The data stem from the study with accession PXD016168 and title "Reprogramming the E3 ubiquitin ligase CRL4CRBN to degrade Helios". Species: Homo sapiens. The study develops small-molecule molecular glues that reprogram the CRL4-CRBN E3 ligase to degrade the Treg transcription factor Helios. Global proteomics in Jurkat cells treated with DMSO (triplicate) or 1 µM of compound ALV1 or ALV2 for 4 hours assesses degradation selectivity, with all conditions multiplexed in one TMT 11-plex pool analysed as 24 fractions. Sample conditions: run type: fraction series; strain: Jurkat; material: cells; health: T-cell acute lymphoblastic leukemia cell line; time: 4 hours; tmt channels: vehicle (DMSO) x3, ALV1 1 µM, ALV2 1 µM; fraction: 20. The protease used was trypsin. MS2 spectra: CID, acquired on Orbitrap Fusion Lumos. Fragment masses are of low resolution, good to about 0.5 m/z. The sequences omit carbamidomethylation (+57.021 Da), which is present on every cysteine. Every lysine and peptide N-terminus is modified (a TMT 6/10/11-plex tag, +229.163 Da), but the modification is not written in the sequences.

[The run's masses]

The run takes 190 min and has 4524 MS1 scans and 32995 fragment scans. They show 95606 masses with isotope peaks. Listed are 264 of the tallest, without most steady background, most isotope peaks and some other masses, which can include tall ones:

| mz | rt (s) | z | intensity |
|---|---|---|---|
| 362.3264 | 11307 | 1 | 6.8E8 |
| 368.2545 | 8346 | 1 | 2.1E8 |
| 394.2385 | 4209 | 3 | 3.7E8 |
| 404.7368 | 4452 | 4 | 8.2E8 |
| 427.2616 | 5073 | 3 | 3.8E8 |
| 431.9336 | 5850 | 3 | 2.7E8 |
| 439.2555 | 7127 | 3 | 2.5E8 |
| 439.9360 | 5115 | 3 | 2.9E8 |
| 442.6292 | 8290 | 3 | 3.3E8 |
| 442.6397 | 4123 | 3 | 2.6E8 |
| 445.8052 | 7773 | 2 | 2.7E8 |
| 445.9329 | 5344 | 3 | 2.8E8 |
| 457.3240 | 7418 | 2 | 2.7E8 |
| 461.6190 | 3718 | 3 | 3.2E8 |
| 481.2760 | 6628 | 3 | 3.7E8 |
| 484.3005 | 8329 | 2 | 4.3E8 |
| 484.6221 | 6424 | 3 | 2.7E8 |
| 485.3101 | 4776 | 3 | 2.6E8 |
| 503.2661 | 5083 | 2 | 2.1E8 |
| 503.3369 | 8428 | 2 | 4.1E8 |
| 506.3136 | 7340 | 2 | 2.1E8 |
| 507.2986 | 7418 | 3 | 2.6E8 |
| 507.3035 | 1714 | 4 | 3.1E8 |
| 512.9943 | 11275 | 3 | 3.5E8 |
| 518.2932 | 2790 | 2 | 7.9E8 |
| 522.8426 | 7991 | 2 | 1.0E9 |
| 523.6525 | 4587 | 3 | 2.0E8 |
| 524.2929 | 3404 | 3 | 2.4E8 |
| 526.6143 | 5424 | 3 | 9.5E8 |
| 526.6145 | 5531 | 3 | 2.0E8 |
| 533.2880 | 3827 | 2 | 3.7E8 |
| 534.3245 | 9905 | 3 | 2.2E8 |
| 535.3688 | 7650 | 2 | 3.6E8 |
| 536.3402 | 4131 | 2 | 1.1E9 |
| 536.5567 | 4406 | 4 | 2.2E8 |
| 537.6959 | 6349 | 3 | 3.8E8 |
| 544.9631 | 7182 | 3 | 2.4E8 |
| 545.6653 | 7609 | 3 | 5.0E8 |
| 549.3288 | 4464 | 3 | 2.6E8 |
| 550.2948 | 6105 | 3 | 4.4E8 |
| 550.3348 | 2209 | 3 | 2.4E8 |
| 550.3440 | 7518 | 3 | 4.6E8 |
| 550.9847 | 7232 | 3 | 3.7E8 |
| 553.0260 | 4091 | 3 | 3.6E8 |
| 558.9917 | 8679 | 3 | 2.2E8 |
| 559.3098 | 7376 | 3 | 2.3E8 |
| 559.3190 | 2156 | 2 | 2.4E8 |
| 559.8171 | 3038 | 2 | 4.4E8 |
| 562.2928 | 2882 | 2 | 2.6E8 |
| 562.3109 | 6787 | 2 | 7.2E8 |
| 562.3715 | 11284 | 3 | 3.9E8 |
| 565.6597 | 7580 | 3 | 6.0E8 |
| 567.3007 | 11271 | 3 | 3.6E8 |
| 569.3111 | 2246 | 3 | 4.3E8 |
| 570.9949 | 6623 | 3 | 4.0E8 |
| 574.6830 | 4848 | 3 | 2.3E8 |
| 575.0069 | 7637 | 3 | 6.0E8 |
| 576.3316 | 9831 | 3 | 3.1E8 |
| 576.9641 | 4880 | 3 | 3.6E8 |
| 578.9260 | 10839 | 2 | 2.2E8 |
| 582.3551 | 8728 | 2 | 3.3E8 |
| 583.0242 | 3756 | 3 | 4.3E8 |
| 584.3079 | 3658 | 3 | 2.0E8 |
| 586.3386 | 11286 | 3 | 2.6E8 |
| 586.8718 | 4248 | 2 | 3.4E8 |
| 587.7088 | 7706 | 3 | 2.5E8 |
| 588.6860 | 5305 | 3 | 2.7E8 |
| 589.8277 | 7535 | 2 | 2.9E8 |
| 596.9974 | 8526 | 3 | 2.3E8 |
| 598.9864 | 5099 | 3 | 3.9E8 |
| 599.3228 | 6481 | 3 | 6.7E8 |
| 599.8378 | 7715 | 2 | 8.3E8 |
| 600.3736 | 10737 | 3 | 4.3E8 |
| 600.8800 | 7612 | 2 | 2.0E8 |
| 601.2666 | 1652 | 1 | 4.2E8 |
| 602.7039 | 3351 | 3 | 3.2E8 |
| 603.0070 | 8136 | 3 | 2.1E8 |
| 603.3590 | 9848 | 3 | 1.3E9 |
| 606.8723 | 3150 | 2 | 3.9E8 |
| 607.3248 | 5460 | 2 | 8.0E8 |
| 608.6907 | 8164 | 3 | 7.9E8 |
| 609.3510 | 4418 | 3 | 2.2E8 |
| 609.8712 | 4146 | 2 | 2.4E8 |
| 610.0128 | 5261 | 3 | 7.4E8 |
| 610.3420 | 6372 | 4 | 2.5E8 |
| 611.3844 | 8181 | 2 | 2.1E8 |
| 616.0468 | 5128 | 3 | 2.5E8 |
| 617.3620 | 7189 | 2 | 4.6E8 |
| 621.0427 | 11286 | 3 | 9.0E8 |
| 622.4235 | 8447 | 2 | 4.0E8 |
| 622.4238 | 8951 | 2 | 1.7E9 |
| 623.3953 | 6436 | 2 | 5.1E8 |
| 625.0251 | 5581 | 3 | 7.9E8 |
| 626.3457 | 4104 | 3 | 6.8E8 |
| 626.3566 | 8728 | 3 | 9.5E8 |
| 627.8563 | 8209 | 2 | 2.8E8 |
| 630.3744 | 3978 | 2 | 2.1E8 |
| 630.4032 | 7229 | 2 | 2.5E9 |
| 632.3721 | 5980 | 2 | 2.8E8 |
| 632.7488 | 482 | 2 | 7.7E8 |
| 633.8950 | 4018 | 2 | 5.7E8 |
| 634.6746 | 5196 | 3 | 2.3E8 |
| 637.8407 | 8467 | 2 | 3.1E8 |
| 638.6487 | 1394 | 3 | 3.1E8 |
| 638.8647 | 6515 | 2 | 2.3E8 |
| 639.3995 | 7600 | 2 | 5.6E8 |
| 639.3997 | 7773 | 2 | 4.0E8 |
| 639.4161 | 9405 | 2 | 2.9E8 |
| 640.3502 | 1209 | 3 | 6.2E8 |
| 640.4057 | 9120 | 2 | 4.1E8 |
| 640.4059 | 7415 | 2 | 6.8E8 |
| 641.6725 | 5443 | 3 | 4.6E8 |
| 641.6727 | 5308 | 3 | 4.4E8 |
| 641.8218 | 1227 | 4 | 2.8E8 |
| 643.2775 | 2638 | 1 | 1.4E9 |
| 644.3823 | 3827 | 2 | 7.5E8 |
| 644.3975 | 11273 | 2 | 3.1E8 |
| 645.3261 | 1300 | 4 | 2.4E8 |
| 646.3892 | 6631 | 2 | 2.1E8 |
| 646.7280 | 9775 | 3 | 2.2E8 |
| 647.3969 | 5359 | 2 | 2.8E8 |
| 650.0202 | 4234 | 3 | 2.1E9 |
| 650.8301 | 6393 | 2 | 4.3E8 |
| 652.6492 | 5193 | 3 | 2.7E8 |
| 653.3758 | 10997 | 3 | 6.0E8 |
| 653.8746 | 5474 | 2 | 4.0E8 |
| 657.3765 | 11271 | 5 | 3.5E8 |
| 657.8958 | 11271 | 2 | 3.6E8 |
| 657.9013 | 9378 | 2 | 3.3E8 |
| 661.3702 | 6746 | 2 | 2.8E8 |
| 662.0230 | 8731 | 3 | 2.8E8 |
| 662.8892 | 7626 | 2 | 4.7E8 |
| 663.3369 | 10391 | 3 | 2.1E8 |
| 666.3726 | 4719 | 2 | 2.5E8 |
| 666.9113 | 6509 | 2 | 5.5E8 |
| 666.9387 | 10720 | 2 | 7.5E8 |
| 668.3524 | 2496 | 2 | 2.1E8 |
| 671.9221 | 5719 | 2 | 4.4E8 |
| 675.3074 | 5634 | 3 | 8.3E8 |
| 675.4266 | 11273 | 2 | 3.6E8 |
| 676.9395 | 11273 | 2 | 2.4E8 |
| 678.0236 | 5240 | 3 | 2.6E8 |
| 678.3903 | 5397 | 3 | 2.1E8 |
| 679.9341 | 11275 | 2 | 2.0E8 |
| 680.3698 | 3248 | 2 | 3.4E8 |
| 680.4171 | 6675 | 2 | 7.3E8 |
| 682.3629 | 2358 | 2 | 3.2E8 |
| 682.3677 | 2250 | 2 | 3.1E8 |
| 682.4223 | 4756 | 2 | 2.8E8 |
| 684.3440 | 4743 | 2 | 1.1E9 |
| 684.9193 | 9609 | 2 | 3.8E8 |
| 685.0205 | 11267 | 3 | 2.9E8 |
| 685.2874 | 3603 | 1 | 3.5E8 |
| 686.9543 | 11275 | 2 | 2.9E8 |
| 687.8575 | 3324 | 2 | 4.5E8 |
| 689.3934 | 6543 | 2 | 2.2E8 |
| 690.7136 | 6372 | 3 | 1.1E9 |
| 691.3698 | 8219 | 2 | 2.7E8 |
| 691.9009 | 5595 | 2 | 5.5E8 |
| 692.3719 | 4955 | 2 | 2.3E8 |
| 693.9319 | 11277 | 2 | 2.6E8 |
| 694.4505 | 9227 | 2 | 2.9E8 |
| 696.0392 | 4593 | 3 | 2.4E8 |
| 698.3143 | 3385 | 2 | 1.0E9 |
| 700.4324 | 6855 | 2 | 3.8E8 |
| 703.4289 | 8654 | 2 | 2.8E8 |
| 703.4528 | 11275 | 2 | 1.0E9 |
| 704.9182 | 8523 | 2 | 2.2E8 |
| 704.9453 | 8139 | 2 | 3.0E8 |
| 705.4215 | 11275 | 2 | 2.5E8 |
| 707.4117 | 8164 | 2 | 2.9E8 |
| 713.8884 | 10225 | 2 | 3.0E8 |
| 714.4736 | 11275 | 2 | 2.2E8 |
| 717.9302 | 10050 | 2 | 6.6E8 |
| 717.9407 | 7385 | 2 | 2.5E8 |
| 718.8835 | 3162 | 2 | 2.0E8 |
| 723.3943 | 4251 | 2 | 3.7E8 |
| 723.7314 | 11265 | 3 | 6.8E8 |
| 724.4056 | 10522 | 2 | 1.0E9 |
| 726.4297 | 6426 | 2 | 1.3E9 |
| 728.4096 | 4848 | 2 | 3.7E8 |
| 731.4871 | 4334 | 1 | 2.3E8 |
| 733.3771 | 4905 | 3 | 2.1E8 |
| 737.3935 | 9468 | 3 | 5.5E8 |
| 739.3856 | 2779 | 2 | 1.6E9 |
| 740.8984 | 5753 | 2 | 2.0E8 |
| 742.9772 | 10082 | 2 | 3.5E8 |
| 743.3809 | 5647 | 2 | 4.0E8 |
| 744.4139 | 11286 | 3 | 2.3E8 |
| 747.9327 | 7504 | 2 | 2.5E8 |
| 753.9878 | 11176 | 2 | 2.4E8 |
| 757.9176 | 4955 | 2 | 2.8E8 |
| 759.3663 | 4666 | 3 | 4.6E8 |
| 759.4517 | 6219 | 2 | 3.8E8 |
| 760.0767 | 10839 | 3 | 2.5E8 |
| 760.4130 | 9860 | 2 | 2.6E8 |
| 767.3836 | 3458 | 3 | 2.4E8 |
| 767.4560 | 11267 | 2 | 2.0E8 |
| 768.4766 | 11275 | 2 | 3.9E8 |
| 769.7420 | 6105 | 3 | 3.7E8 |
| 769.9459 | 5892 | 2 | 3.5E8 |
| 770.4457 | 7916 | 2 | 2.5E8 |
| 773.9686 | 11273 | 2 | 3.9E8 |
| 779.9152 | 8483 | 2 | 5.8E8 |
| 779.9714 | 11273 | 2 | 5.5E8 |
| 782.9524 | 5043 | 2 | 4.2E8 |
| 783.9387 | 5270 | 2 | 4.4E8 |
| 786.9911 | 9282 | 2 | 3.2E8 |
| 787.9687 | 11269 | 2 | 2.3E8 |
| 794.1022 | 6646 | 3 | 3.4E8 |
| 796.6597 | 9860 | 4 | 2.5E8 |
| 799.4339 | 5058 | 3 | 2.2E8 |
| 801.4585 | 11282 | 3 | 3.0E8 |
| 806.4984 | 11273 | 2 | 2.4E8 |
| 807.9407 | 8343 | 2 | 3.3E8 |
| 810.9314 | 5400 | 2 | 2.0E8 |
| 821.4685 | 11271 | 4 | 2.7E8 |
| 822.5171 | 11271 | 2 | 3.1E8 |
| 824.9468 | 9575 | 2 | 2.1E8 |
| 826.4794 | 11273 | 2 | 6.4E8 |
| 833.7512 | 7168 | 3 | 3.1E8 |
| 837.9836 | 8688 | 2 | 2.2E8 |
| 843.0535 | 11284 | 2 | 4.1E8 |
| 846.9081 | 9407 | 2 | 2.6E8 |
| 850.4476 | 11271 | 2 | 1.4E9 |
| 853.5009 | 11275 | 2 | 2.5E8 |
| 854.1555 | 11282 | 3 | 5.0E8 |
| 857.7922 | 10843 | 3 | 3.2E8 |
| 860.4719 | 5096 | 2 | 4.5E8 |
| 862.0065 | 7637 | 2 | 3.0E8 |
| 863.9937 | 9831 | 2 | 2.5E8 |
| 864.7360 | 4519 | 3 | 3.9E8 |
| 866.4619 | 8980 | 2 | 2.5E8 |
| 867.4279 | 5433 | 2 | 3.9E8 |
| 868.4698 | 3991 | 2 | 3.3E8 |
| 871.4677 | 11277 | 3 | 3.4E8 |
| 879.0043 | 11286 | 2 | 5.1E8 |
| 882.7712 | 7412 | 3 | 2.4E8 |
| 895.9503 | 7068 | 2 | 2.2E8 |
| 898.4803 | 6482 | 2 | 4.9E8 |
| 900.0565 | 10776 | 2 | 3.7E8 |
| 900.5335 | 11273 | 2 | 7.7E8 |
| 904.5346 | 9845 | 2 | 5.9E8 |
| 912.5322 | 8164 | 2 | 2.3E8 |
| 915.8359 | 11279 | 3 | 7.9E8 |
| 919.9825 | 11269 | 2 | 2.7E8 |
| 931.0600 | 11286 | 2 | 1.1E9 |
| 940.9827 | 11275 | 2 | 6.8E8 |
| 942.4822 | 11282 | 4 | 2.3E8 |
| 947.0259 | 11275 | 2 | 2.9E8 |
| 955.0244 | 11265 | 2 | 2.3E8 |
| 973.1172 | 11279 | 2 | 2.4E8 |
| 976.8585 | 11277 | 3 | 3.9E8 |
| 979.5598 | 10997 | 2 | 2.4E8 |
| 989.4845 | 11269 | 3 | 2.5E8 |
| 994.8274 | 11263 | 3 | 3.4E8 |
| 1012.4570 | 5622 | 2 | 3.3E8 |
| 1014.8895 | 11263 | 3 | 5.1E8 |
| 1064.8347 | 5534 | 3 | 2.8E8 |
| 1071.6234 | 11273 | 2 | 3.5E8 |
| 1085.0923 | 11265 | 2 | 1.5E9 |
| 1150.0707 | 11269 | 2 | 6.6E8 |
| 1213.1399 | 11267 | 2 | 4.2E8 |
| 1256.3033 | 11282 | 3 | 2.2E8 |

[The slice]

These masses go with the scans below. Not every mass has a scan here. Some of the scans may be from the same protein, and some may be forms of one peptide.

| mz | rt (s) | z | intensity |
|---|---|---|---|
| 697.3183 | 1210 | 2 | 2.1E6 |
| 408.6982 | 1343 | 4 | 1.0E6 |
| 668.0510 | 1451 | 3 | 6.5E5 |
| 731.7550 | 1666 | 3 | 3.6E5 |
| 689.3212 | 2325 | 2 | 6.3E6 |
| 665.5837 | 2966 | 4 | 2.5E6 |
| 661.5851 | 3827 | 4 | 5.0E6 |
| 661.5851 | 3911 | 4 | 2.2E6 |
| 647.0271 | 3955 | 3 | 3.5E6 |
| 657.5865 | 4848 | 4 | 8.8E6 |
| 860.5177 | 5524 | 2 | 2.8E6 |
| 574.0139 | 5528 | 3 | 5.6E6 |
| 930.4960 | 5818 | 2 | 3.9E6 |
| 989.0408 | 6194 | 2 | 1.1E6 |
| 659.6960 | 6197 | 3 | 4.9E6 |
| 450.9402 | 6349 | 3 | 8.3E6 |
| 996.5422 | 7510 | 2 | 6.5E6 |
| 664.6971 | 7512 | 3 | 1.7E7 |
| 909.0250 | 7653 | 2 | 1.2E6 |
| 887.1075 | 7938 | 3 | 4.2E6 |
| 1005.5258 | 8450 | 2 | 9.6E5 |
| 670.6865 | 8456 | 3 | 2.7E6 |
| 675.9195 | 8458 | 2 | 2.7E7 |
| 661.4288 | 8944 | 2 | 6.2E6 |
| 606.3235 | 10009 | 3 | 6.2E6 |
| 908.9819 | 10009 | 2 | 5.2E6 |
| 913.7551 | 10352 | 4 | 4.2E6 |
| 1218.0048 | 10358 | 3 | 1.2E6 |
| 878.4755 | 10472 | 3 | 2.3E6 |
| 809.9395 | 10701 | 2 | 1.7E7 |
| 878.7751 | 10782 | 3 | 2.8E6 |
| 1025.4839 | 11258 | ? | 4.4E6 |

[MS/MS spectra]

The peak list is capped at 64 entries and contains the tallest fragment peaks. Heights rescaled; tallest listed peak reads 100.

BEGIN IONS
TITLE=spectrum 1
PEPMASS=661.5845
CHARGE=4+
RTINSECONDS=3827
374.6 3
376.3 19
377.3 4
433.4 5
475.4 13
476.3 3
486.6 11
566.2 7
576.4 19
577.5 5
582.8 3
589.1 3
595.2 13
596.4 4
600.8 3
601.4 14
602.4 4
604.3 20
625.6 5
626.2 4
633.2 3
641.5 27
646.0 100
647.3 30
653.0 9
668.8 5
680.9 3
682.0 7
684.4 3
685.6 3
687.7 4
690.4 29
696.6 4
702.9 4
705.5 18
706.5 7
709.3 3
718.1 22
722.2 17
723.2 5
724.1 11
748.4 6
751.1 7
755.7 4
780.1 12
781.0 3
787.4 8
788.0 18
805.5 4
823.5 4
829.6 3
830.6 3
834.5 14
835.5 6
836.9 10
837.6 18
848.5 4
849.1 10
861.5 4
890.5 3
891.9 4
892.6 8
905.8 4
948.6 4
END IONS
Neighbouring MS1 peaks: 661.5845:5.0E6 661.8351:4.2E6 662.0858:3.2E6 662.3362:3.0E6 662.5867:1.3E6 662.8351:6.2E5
Annotated peaks: y1+ 376.3; y2+ 475.4; y3+ 576.4; y4+ 705.5; y5+ 834.5; y11++ 780.1; y12++ 848.5; y13+++ 595.2; b4+ 748.4; b5+ 861.5; b11++ 787.4; b12++ 836.9; b13+++ 604.3; b14+++ 647.3; b15+++ 690.4; b3+ or y8++ 601.4; b10++ or y10++ 722.2; y1+ 13C 377.3; y2+ 13C 476.3; y3+ 13C 577.5; y4+ 13C 706.5; y5+ 13C 835.5
Top hit: QQDM(+15.99)ISHDELMVHEETVK, 0.99

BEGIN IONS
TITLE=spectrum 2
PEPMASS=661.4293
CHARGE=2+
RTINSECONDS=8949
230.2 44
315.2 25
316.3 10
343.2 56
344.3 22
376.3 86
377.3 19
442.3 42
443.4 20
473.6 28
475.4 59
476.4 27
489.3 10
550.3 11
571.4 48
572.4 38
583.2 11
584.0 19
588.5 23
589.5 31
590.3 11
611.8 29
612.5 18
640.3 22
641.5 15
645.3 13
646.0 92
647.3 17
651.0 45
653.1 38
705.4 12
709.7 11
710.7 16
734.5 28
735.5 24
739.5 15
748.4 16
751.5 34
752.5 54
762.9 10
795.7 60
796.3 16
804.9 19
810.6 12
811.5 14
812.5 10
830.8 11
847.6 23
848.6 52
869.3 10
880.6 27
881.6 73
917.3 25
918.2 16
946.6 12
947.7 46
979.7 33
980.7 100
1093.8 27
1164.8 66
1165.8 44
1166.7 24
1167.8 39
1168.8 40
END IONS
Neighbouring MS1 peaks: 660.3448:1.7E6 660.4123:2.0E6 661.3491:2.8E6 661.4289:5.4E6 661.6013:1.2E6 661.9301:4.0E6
Annotated peaks: y1+ 376.3; y2+ 475.4; y3+ 588.5; y4+ 751.5; y5+ 880.6; y6+ 979.7; b1+ 343.2; b2+ 442.3; b3+ 571.4; b5+ 847.6; b6+ 946.6; a1+ 315.2; b4+ or y4-NH3+ 734.5; y1+ 13C 377.3
Top hit: LVEYIVK, 0.99

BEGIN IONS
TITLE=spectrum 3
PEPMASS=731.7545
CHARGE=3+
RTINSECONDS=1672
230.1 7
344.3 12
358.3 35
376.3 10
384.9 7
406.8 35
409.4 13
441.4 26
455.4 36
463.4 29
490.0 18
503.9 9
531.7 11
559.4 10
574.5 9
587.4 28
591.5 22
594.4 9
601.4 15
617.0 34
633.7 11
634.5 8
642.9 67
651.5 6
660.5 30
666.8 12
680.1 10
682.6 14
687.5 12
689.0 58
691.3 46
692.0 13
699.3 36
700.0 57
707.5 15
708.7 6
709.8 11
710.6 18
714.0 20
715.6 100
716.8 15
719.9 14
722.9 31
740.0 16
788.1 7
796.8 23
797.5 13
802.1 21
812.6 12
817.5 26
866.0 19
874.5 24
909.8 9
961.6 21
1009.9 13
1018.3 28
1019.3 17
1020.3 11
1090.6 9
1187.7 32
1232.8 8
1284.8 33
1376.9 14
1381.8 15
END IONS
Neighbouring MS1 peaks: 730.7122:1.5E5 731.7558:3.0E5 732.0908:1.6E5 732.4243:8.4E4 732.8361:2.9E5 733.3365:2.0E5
Annotated peaks: y1+ 376.3; y2+ 463.4; y3+ 591.5; y5+ 817.5; y5++ 409.4; y6+ 874.5; y7+ 961.6; y8+ 1090.6; y9+ 1187.7; y9++ 594.4; y10+ 1284.8; y10++ 642.9; y11+ 1381.8; y11++ 691.3; y12++ 740.0; b1+ 587.4; b2+ 715.6; b3+ 812.6; b3++ 406.8; b4++ 455.4; b5++ 503.9; b7+ 1232.8; b7++ 617.0; b8++ 660.5; b9+ 1376.9; b9++ 689.0; b11++ 802.1; b12++ 866.0; y3-NH3+ 574.5; y11-H2O++ 682.6; b8-H2O++ 651.5; b9-H2O++ 680.1; a1+ 559.4; a2+ 687.5; y1-H2O+ or b2++ 358.3; b13++ or b4+ 909.8
Top hit: KQPPPPESGPEQSK, 0.99

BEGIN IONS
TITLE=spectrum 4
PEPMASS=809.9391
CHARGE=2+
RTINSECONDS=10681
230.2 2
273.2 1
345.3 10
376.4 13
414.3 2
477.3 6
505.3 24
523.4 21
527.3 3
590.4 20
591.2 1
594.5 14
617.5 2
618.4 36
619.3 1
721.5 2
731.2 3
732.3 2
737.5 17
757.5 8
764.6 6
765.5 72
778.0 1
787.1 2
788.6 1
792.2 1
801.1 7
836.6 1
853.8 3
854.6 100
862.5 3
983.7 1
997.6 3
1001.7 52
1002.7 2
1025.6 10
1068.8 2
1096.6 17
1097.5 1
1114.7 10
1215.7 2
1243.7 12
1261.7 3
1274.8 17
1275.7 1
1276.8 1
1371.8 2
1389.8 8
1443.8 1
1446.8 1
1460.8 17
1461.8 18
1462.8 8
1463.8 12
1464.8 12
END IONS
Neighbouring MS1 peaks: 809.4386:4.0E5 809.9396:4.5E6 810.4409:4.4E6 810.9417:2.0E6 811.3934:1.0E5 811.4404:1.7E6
Annotated peaks: y1+ 376.4; y2+ 523.4; y3+ 594.5; y4+ 757.5; y5+ 854.6; y6+ 1001.7; y7+ 1114.7; y8+ 1274.8; b1+ 345.3; b2+ 505.3; b3+ 618.4; b4+ 765.5; b5+ 862.5; b6+ 1025.6; b7+ 1096.6; b8+ 1243.7; a2+ 477.3; a3+ 590.4; a4+ 737.5; a6+ 997.6; parent-H2O++ 801.1; b3+ 13C 619.3; y6+ 13C 1002.7; b7+ 13C 1097.5; y8+ 13C 1275.7
Top hit: DCIFPYAFK, 0.99

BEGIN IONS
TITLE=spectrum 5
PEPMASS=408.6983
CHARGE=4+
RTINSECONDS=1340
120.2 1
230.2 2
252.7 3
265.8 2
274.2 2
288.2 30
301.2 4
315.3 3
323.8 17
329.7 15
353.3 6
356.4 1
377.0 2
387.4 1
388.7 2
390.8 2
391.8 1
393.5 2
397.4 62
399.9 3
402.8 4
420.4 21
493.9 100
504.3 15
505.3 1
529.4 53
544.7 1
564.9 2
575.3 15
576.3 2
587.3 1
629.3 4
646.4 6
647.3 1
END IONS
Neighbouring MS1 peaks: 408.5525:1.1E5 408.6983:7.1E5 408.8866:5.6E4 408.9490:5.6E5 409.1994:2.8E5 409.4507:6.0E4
Annotated peaks: y3++ 230.2; y7++ 420.4; y8++ 493.9; y8+++ 329.7; y9++ 529.4; y9+++ 353.3; y10+++ 377.0; b2+ 504.3; b3+ 575.3; b4+ 646.4; b5++ 397.4; b4-NH3+ 629.3; b4++ or y8-H2O+++ 323.8; b2+ 13C 505.3; b3+ 13C 576.3; b4+ 13C 647.3
Top hit: CNAAFGAHDFHR, 0.99

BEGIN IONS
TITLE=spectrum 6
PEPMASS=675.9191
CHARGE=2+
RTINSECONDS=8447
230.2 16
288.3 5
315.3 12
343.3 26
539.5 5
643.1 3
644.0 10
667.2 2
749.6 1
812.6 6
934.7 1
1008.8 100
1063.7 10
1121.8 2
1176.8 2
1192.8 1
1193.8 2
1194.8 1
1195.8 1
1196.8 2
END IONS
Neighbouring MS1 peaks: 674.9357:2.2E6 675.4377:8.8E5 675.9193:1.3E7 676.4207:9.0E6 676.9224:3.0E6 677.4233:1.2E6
Annotated peaks: y2+ 288.3; y7+ 812.6; y9+ 1008.8; b1+ 343.3; b3+ 539.5; b5+ 749.6; b7+ 934.7; b8+ 1063.7; b9+ 1176.8; a1+ 315.3
Top hit: IPVPINAELR, 0.99

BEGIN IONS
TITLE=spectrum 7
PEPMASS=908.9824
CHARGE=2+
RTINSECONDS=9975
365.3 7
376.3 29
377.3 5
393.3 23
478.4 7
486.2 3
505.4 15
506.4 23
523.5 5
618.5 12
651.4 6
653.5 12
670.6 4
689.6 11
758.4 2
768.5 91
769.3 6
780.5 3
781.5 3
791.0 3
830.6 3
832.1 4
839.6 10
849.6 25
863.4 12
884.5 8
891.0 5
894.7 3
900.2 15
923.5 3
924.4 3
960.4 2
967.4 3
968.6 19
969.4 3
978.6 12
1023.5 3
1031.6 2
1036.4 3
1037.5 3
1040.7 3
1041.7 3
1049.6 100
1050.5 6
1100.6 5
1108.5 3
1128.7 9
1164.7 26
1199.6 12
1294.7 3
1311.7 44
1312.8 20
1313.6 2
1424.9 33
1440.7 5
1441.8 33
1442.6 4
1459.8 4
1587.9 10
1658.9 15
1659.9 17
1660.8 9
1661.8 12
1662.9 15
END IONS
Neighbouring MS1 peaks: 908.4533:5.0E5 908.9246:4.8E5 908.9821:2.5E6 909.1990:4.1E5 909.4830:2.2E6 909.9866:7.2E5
Annotated peaks: y1+ 376.3; y2+ 505.4; y3+ 618.5; y4+ 689.6; y5+ 849.6; y6+ 978.6; y7+ 1049.6; y8+ 1164.7; y9+ 1311.7; y10+ 1424.9; b1+ 393.3; b2+ 506.4; b3+ 653.5; b4+ 768.5; b5+ 839.6; b6+ 968.6; b7+ 1128.7; b8+ 1199.6; b9+ 1312.8; b10+ 1441.8; y7-H2O+ 1031.6; a1+ 365.3; a2+ 478.4; a7+ 1100.6; parent-H2O++ 900.2; y1+ 13C 377.3; b6+ 13C 969.4; y7+ 13C 1050.5; b9+ 13C 1313.6; b10+ 13C 1442.6
Top hit: YIFDAECALEK, 0.99

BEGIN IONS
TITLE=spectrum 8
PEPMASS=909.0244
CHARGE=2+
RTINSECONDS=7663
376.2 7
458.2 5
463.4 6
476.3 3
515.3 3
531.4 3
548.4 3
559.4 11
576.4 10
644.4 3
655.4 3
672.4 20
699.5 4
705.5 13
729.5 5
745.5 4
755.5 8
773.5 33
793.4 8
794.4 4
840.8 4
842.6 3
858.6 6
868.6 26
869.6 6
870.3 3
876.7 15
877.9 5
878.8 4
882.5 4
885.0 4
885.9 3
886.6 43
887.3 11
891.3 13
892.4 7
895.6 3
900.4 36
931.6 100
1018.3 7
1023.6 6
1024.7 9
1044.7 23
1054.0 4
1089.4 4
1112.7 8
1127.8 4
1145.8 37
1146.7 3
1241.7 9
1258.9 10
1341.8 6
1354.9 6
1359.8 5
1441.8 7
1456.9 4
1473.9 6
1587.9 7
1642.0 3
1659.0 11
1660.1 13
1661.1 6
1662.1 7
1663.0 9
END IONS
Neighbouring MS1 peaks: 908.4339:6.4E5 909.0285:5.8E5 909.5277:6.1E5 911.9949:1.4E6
Annotated peaks: y1+ 376.2; y2+ 463.4; y3+ 576.4; y4+ 705.5; y6+ 931.6; y7+ 1044.7; y8+ 1145.8; y9+ 1258.9; y10+ 1359.8; y11+ 1473.9; b2+ 458.2; b3+ 559.4; b4+ 672.4; b5+ 773.5; b6+ 886.6; b8+ 1112.7; b9+ 1241.7; b10+ 1354.9; b11+ 1441.8; y8-H2O+ 1127.8; y10-H2O+ 1341.8; y11-NH3+ 1456.9; b4-NH3+ 655.4; b5-H2O+ 755.5; b6-H2O+ 868.6; a3+ 531.4; a4+ 644.4; a5+ 745.5; a6+ 858.6; parent-H2O++ 900.4; y8+ 13C 1146.7
Top hit: NNTLTLPEELSK, 0.99

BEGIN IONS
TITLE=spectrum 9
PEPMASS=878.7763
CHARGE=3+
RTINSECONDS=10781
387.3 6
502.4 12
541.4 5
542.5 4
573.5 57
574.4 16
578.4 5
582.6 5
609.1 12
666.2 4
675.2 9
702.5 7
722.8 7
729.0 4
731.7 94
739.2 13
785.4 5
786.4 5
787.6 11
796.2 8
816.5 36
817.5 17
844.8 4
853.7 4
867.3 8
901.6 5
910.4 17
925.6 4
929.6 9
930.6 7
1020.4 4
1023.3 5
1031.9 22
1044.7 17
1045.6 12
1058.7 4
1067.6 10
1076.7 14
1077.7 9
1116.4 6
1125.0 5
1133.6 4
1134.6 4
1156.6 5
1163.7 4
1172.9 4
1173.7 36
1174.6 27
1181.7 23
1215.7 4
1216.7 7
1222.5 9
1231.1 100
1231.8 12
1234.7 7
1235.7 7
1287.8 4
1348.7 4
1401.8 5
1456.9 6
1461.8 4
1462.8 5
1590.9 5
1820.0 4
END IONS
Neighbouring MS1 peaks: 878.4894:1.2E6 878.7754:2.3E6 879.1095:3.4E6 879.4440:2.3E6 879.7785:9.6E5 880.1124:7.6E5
Annotated peaks: y3+ 387.3; y4+ 502.4; y6+ 702.5; y7+ 816.5; y9+ 1044.7; y10+ 1173.7; y17++ 925.6; b5+ 785.4; b8+ 1076.7; b9+ 1163.7; b10+ 1234.7; b11+ 1348.7; b11++ 675.2; b12+ 1461.8; b12++ 731.7; b13+ 1590.9; b13++ 796.2; b15++ 910.4; b21++ 1231.1; y10-NH3+ 1156.6; b10-H2O+ 1216.7; y5+ or b3+ 573.5; y8+ or b7+ 929.6; y19++ or b17++ 1031.9; y7+ 13C 817.5; y9+ 13C 1045.6; b8+ 13C 1077.7; y10+ 13C 1174.6
Top hit: ETLPDSGFSANIEDINEADLVR, 0.99

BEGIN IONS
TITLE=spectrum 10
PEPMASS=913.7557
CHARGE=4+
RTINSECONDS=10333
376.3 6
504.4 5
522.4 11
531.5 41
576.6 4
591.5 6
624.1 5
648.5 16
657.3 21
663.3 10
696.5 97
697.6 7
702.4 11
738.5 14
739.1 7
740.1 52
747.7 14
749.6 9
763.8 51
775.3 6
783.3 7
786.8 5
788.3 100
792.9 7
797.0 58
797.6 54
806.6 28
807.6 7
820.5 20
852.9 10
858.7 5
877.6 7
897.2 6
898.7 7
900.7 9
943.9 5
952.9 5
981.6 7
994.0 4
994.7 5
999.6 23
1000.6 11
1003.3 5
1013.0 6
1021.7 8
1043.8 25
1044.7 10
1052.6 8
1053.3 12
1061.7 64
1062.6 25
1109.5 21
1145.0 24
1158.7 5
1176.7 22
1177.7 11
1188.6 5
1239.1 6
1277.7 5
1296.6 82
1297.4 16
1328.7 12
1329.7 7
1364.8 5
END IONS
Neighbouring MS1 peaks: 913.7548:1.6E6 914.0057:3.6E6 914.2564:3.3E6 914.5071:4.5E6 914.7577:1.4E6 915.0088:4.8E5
Annotated peaks: y1+ 376.3; y2+ 504.4; y3+ 591.5; y4+ 648.5; y5+ 749.6; y6+ 806.6; y7+ 877.6; y9+ 1061.7; y9++ 531.5; y10+ 1176.7; y11+ 1277.7; y12+ 1364.8; b8++ 576.6; b11++ 747.7; b12++ 797.0; b15++ 952.9; b16++ 1003.3; b18++ 1109.5; b19++ 1145.0; b20++ 1188.6; b21++ 1239.1; b22++ 1296.6; y10-H2O+ 1158.7; y19-H2O++ 1021.7; b4-NH3+ 696.5; b17-H2O++ or y9-H2O+ 1043.8; b4-NH3+ 13C 697.6; y6+ 13C 807.6; y9+ 13C 1062.6; y10+ 13C 1177.7
Top hit: NQQLHTVTLQTVPLTTVIASTDPSAGTGSQK, 0.99

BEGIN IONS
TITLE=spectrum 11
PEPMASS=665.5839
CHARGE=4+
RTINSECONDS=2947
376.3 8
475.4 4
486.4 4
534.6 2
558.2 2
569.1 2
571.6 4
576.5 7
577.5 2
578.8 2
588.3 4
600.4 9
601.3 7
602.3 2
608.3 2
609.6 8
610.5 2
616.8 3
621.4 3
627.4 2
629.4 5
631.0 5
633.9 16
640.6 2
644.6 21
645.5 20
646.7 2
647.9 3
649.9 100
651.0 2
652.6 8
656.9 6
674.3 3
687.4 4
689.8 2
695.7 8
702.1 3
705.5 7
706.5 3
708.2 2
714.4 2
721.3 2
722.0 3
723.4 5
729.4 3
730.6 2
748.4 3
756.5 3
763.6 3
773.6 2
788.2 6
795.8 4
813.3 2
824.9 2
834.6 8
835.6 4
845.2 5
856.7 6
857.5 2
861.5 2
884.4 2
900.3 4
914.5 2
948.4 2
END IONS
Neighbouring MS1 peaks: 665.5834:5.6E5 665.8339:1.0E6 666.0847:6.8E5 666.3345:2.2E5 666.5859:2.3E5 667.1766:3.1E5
Compared with scan 1, the neutral mass is about 16.00 Da heavier. Recurring here: scan 1's b4+, y1+, y2+, y3+, y4+ and y5+. Moved by the same mass, divided by the ion's charge: scan 1's b14+++ to 652.6.
Annotated peaks: y1+ 376.3; y2+ 475.4; y3+ 576.5; y4+ 705.5; y5+ 834.6; b4+ 748.4; b14+++ 652.6; y13+++ or y8-H2O++ 600.4; y3+ 13C 577.5; y4+ 13C 706.5; y5+ 13C 835.6
Top hit: QQDM(+15.99)ISHDELM(+15.99)VHEETVK, 0.99

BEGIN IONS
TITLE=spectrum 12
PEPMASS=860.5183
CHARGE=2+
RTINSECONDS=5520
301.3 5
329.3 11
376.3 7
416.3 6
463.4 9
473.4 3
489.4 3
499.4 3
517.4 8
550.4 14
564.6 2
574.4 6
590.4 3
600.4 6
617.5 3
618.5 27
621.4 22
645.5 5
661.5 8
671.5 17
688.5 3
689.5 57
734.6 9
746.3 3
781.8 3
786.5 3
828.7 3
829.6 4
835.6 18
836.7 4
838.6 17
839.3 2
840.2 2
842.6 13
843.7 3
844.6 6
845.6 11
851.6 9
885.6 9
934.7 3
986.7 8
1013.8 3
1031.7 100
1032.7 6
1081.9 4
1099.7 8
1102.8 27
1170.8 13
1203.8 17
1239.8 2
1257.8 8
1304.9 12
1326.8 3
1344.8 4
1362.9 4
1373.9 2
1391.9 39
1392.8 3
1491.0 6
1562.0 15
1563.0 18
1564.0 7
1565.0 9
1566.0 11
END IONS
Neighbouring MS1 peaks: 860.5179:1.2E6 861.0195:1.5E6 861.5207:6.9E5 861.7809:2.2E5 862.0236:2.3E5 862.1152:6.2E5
Annotated peaks: y1+ 376.3; y2+ 463.4; y3+ 550.4; y4+ 621.4; y5+ 734.6; y6+ 835.6; y7+ 934.7; y8+ 1031.7; y9+ 1102.8; y10+ 1203.8; y11+ 1304.9; y12+ 1391.9; b1+ 329.3; b2+ 416.3; b3+ 517.4; b4+ 618.5; b5+ 689.5; b6+ 786.5; b7+ 885.6; b8+ 986.7; b9+ 1099.7; b10+ 1170.8; b11+ 1257.8; b12+ 1344.8; y8-H2O+ 1013.8; y12-H2O+ 1373.9; b3-H2O+ 499.4; b4-H2O+ 600.4; b5-H2O+ 671.5; b9-H2O+ 1081.9; b11-H2O+ 1239.8; b12-H2O+ 1326.8; a1+ 301.3; a3+ 489.4; a4+ 590.4; a5+ 661.5; parent-H2O++ 851.6; y6+ 13C 836.7; y8+ 13C 1032.7; y12+ 13C 1392.8
Top hit: VSTTAPVTLASSK, 0.99

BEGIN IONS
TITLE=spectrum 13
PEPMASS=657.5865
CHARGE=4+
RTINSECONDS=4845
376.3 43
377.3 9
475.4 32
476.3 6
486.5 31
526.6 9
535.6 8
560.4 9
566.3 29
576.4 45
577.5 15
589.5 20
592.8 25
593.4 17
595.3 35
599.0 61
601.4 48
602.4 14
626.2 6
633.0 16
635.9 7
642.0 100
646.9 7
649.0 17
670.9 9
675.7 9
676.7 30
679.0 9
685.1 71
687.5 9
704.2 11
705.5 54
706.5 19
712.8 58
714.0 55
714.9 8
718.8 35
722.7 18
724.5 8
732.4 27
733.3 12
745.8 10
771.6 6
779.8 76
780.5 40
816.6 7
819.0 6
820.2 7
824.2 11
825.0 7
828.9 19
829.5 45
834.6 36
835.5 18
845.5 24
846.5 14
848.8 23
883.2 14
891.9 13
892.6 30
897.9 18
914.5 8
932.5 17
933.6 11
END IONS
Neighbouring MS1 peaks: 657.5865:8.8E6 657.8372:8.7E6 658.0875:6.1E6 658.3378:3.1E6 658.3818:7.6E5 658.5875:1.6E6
Against scan 1, the neutral mass is about 15.99 Da lighter. Recurring here: that scan's y1+, y2+, y3+, y4+, y5+, y12++ and y13+++. Moved by the same mass, divided by the ion's charge: that scan's b4+ to 732.4, b5+ to 845.5, b12++ to 828.9, b13+++ to 599.0, b14+++ to 642.0.
Annotated peaks: y1+ 376.3; y2+ 475.4; y3+ 576.4; y4+ 705.5; y5+ 834.6; y10++ 722.7; y12++ 848.8; y13++ 891.9; y13+++ 595.3; b4+ 732.4; b5+ 845.5; b6+ 932.5; b10++ 714.0; b12++ 828.9; b13+++ 599.0; b14+++ 642.0; b15+++ 685.1; y4-H2O+ 687.5; y5-H2O+ 816.6; b6-H2O+ 914.5; b2+ or y6++ 486.5; b3+ or y8++ 601.4; b11++ or y11++ 779.8; y1+ 13C 377.3; y2+ 13C 476.3; y3+ 13C 577.5; y4+ 13C 706.5; b4+ 13C 733.3; y5+ 13C 835.5; b5+ 13C 846.5; b6+ 13C 933.6
Top hit: QQDMISHDELMVHEETVK, 0.99

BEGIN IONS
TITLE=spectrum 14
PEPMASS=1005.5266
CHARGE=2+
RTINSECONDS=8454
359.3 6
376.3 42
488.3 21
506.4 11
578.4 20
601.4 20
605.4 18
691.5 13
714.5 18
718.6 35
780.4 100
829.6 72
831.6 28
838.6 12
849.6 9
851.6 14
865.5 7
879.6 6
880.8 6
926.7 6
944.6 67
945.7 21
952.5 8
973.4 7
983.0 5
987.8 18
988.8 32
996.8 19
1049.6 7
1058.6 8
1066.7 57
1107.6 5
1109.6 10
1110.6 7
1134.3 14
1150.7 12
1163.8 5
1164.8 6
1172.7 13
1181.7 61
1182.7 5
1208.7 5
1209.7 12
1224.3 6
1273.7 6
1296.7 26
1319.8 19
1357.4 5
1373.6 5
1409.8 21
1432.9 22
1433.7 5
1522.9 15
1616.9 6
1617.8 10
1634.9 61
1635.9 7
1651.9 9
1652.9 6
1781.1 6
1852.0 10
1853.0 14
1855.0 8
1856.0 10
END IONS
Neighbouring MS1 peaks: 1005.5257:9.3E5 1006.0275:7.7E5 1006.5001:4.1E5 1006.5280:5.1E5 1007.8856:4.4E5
Annotated peaks: y1+ 376.3; y3+ 578.4; y4+ 691.5; y5+ 838.6; y7+ 1066.7; y8+ 1181.7; y9+ 1296.7; y10+ 1409.8; y11+ 1522.9; y12+ 1651.9; b1+ 359.3; b2+ 488.3; b3+ 601.4; b4+ 714.5; b5+ 829.6; b6+ 944.6; b7+ 1058.6; b8+ 1172.7; b9+ 1319.8; b10+ 1432.9; b12+ 1634.9; y7-NH3+ 1049.6; y8-H2O+ 1163.8; b6-H2O+ 926.7; b12-H2O+ 1616.9; b12-NH3+ 1617.8; parent-H2O++ 996.8; b6+ 13C 945.7; y8+ 13C 1182.7; b10+ 13C 1433.7; b12+ 13C 1635.9; y12+ 13C 1652.9
Top hit: EELLDDNNFISDK, 0.99

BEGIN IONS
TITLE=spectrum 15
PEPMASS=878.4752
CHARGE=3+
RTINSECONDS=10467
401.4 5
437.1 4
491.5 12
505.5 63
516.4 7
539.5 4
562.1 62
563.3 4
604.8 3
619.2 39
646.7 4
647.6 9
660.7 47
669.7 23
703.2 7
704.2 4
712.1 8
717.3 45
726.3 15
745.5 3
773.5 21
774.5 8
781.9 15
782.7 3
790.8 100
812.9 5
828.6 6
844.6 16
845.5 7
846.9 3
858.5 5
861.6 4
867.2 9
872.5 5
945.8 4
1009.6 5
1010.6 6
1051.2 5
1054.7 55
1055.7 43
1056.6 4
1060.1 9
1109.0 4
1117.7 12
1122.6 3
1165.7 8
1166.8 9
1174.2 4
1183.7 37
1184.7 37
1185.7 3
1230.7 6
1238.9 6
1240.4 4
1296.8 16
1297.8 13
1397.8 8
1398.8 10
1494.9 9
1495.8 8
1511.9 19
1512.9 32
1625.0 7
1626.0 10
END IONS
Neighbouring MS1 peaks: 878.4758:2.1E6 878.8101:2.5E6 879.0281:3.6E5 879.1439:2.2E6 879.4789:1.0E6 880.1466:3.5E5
Annotated peaks: y3+ 401.4; y4+ 516.4; y7+ 858.5; y9+ 1054.7; y10+ 1183.7; y11+ 1296.8; y12+ 1397.8; y13+ 1511.9; y14+ 1625.0; y14++ 812.9; b3+ 491.5; b6+ 773.5; b8+ 1009.6; b8++ 505.5; b9+ 1122.6; b9++ 562.1; b10++ 619.2; b11++ 669.7; b12++ 726.3; b13++ 790.8; b16++ 945.8; y10-H2O+ 1165.7; y10-NH3+ 1166.8; y13-NH3+ 1494.9; b11-H2O++ 660.7; b12-H2O++ 717.3; a6+ 745.5; a7+ 844.6; b13-H2O++ or b13-NH3++ 781.9; b6+ 13C 774.5; y9+ 13C 1055.7; y11+ 13C 1297.8; y13-NH3+ 13C 1495.8
Top hit: SSSAPNVHINTIEPVNIDDLIR, 0.99

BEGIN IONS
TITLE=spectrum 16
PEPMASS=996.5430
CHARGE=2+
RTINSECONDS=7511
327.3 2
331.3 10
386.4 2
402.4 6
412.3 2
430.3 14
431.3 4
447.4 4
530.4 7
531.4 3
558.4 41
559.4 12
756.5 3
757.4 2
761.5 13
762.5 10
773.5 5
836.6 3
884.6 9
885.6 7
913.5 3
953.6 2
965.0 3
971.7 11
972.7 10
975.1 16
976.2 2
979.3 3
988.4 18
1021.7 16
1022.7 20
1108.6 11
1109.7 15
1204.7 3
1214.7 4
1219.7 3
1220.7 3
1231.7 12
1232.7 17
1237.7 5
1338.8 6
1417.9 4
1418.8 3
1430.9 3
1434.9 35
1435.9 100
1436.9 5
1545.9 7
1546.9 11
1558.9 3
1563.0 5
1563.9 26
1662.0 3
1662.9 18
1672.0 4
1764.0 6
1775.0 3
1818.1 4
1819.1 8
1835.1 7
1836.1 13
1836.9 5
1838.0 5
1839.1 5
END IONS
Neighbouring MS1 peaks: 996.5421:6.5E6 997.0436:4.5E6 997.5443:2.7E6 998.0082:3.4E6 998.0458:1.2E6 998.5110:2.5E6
Annotated peaks: y6+ 761.5; y8+ 1021.7; y9+ 1108.6; y12+ 1434.9; y13+ 1563.0; y14+ 1662.0; b1+ 331.3; b2+ 430.3; b3+ 558.4; b5+ 756.5; b6+ 884.6; b7+ 971.7; b9+ 1231.7; b14+ 1818.1; y10-NH3+ 1219.7; y12-NH3+ 1417.9; y13-NH3+ 1545.9; b2-H2O+ 412.3; b7-H2O+ 953.6; b9-NH3+ 1214.7; a2+ 402.4; a3+ 530.4; parent-NH3++ 988.4; b2+ 13C 431.3; b3+ 13C 559.4; y12-NH3+ 13C 1418.8
Top hit: TVQPTQSPYPTQLFR, 0.99

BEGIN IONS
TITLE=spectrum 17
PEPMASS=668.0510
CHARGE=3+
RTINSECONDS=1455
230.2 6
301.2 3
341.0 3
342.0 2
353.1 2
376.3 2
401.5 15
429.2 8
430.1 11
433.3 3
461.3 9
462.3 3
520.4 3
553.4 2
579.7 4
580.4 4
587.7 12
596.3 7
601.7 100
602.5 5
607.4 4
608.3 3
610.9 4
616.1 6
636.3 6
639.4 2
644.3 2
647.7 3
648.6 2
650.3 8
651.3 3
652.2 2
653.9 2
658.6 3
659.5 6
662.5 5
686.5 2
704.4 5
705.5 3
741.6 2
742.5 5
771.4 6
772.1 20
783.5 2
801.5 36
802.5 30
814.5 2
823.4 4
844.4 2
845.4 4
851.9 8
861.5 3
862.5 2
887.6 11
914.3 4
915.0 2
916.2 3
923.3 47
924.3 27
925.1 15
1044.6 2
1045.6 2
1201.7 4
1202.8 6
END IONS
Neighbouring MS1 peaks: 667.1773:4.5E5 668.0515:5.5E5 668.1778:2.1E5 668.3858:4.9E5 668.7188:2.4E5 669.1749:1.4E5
Annotated peaks: y1+ 376.3; y3+ 520.4; y4+ 607.4; y5+ 704.4; y6+ 801.5; y6++ 401.5; y12++ 851.9; b1+ 301.2; b2+ 461.3; b6+ 844.4; b7+ 1201.7; b7++ 601.7; a2+ 433.3; b2+ 13C 462.3
Top hit: ACPQSAKPPSGSK, 0.99

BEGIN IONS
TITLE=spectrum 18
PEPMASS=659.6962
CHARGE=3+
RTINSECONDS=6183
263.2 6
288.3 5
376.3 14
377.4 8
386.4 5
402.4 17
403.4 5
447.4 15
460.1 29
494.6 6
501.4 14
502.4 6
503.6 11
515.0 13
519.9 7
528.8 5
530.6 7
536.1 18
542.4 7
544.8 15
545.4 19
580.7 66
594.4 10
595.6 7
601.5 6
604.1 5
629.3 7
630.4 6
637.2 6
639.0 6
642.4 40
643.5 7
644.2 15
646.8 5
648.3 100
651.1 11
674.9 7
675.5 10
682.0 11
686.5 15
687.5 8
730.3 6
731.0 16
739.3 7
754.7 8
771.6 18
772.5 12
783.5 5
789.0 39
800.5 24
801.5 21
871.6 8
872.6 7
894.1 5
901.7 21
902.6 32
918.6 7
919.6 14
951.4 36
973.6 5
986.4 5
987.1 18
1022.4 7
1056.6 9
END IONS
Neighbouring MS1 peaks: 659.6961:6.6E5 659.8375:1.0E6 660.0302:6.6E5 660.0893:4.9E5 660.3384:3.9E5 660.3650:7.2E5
Annotated peaks: y2+ 288.3; y3+ 402.4; y4+ 501.4; y5+ 629.3; y6+ 686.5; y7+ 800.5; y8+ 871.6; y11++ 604.1; b4+ 542.4; b6+ 771.6; b7+ 918.6; b8++ 503.6; b12++ 674.9; y7-NH3+ 783.5; b10-H2O++ 580.7; y3+ 13C 403.4; y4+ 13C 502.4; y6+ 13C 687.5
Top hit: AGIATQFSTANGQVNLR, 0.99

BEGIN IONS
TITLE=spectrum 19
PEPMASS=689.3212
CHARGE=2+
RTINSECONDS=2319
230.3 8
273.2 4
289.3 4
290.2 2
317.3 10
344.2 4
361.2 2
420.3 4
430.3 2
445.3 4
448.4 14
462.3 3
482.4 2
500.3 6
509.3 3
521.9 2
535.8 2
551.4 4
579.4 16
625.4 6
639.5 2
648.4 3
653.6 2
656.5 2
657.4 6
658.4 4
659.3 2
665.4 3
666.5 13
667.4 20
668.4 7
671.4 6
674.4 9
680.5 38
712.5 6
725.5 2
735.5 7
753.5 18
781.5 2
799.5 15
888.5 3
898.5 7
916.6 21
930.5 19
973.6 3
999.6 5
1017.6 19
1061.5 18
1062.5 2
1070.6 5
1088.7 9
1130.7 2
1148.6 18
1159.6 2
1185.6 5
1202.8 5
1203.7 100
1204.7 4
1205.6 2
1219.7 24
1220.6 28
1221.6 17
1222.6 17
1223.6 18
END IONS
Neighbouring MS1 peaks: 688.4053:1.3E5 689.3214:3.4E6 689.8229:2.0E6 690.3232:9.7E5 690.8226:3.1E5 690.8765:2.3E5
Annotated peaks: y2+ 290.2; y3+ 361.2; y4+ 462.3; y5+ 625.4; y6+ 712.5; y7+ 799.5; y8+ 930.5; y9+ 1061.5; b1+ 317.3; b2+ 448.4; b3+ 579.4; b4+ 666.5; b5+ 753.5; b6+ 916.6; b7+ 1017.6; b8+ 1088.7; b9+ 1203.7; y2-NH3+ 273.2; y3-NH3+ 344.2; y4-NH3+ 445.3; y7-H2O+ 781.5; b4-H2O+ 648.4; b5-H2O+ 735.5; b6-H2O+ 898.5; b7-H2O+ 999.6; b8-H2O+ 1070.6; b9-H2O+ 1185.6; a1+ 289.3; a2+ 420.3; a3+ 551.4; a6+ 888.5; parent-H2O++ 680.5; y9+ 13C 1062.5; b9+ 13C 1204.7
Top hit: SMMSSYTADR, 0.99

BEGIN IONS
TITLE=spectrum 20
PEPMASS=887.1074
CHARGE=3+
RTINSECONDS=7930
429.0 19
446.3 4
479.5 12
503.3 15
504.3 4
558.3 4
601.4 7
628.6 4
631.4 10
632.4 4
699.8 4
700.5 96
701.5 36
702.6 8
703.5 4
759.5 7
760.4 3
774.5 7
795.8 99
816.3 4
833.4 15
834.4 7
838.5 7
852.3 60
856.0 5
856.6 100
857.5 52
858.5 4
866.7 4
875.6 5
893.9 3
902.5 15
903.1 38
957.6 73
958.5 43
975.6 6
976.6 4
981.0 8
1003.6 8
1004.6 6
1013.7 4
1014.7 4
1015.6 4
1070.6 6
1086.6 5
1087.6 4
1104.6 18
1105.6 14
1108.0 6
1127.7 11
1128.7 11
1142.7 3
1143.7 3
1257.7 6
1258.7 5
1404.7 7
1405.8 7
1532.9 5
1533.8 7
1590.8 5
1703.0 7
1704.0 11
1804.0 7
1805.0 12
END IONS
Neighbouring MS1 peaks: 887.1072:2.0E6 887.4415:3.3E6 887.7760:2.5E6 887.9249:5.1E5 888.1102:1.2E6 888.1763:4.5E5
Annotated peaks: y4+ 446.3; y5+ 503.3; y6+ 631.4; y9+ 856.6; y9++ 429.0; y10+ 957.6; y10++ 479.5; y12+ 1127.7; y13++ 628.6; y21++ 1086.6; b3+ 601.4; b4+ 700.5; b7+ 1013.7; b8+ 1142.7; b9+ 1257.7; b10+ 1404.7; b11+ 1532.9; b12++ 795.8; b13+ 1703.0; b13++ 852.3; b14+ 1804.0; b14++ 902.5; y9-H2O+ 838.5; y5+ 13C 504.3; y6+ 13C 632.4; b4+ 13C 701.5; y9+ 13C 857.5; y10+ 13C 958.5; b9+ 13C 1258.7; b10+ 13C 1405.8
Top hit: EELVPSEEDFQGITPGAQGPSSR, 0.99

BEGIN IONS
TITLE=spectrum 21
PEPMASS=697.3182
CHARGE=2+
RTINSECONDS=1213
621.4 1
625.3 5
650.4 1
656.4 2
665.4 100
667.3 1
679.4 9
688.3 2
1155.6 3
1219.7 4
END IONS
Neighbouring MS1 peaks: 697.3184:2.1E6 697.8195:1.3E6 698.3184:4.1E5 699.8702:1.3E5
Annotated peaks: y5+ 625.3; b9+ 1219.7
Top hit: SMM(+15.99)SSYTADR, 0.30 / SM(+15.99)MSSYTADR, 0.25
The peaks do not settle the modification site.

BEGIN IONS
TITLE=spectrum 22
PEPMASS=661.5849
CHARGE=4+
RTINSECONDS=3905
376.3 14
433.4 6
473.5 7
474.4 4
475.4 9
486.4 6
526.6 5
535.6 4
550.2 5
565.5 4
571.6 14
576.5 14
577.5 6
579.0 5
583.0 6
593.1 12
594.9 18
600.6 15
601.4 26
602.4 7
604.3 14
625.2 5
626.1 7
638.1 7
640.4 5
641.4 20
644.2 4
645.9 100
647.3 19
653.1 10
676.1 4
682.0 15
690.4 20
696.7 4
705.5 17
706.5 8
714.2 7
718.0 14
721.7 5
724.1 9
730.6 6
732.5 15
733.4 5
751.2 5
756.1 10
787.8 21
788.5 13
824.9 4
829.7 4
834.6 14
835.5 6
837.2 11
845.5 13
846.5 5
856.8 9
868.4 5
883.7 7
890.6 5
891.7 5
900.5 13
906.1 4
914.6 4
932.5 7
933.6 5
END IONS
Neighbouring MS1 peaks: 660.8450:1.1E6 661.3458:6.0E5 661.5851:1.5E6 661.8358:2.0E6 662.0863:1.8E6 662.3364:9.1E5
The same precursor as scan 1. A modification may sit on another residue here, which would move the fragments between the two sites. Recurring here: that scan's b12++, b13+++, y1+, y2+, y3+, y4+ and y5+.
Annotated peaks: y1+ 376.3; y2+ 475.4; y3+ 576.5; y4+ 705.5; y5+ 834.6; y10++ 730.6; y12++ 856.8; y12+++ 571.6; y15+++ 682.0; b2+ 486.4; b3+ 601.4; b4+ 732.5; b5+ 845.5; b6+ 932.5; b8++ 593.1; b12++ 837.2; b13+++ 604.3; b16+++ 724.1; y11++ or b11++ 787.8; y3+ 13C 577.5; b3+ 13C 602.4; y4+ 13C 706.5; b4+ 13C 733.4; y5+ 13C 835.5; b5+ 13C 846.5; b6+ 13C 933.6
Top hit: QQDMISHDELM(+15.99)VHEETVK, 0.99

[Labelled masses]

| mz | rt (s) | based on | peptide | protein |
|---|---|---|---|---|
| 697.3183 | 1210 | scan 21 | SMM(+15.99)SSYTADR (only a guess) | SON, if the peptide is right |
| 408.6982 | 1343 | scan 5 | CNAAFGAHDFHR | RNF40 |
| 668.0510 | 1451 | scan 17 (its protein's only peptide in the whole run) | ACPQSAKPPSGSK | BAHD1 (rests on one peptide) |
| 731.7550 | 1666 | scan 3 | KQPPPPESGPEQSK | KMT2A |
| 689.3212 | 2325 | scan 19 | SMMSSYTADR | SON |
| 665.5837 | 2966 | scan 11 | QQDM(+15.99)ISHDELM(+15.99)VHEETVK | ZNF148 |
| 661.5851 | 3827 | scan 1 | QQDM(+15.99)ISHDELMVHEETVK | ZNF148 |
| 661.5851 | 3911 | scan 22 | QQDMISHDELM(+15.99)VHEETVK | ZNF148 |
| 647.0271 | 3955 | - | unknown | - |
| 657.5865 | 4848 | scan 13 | QQDMISHDELMVHEETVK | ZNF148 |
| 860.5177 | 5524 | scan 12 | VSTTAPVTLASSK | JMJD1C |
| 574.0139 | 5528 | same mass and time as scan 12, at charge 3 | VSTTAPVTLASSK | JMJD1C |
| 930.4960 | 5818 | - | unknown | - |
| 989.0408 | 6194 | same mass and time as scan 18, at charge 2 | AGIATQFSTANGQVNLR | ZNF148 |
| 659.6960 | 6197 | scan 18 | AGIATQFSTANGQVNLR | ZNF148 |
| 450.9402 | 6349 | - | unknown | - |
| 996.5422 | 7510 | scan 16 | TVQPTQSPYPTQLFR | ELF1 |
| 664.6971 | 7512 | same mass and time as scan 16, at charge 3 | TVQPTQSPYPTQLFR | ELF1 |
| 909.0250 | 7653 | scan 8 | NNTLTLPEELSK | ZNF644 |
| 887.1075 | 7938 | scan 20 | EELVPSEEDFQGITPGAQGPSSR | RNF40 |
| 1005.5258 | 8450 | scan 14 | EELLDDNNFISDK | ZNF644 |
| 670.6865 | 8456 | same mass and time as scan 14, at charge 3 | EELLDDNNFISDK | ZNF644 |
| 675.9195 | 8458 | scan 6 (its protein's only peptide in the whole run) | IPVPINAELR | BTAF1 (rests on one peptide) |
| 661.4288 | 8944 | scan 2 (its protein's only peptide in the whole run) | LVEYIVK | PWWP3A (rests on one peptide) |
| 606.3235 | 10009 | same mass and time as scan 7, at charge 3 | YIFDAECALEK | POLA1 |
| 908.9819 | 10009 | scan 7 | YIFDAECALEK | POLA1 |
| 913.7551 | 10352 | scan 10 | NQQLHTVTLQTVPLTTVIASTDPSAGTGSQK | ELF1 |
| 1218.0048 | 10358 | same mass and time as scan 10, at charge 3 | NQQLHTVTLQTVPLTTVIASTDPSAGTGSQK | ELF1 |
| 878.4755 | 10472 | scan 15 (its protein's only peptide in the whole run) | SSSAPNVHINTIEPVNIDDLIR | BRAF (rests on one peptide) |
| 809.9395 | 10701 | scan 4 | DCIFPYAFK | POLA1 |
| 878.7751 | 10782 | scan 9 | ETLPDSGFSANIEDINEADLVR | SON |
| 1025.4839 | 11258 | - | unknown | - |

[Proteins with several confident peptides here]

- Scans 1, 11, 13, 18 and 22: 2 peptides of Zinc finger protein 148 (ZNF148, Q9UQR1). These scans cover residues 71-88 and 742-758 of its 794 residues.
- Scans 4 and 7: 2 peptides of DNA polymerase alpha catalytic subunit (POLA1, P09884). These scans cover residues 591-599 and 1397-1407 of its 1462 residues.
- Scans 5 and 20: 2 peptides of E3 ubiquitin-protein ligase BRE1B (RNF40, O75150). These scans cover residues 580-602 and 986-997 of its 1001 residues.
- Scans 8 and 14: 2 peptides of Zinc finger protein 644 (ZNF644, Q9H582). These scans cover residues 40-52 and 69-80 of its 1327 residues.
- Scans 9 and 19: 2 peptides of Protein SON (SON, P18583). These scans cover residues 1113-1122 and 1714-1735 of its 2426 residues. Scan 21 may belong here too.
- Scans 10 and 16: 2 peptides of ETS-related transcription factor Elf-1 (ELF1, P32519). These scans cover residues 370-384 and 435-465 of its 619 residues.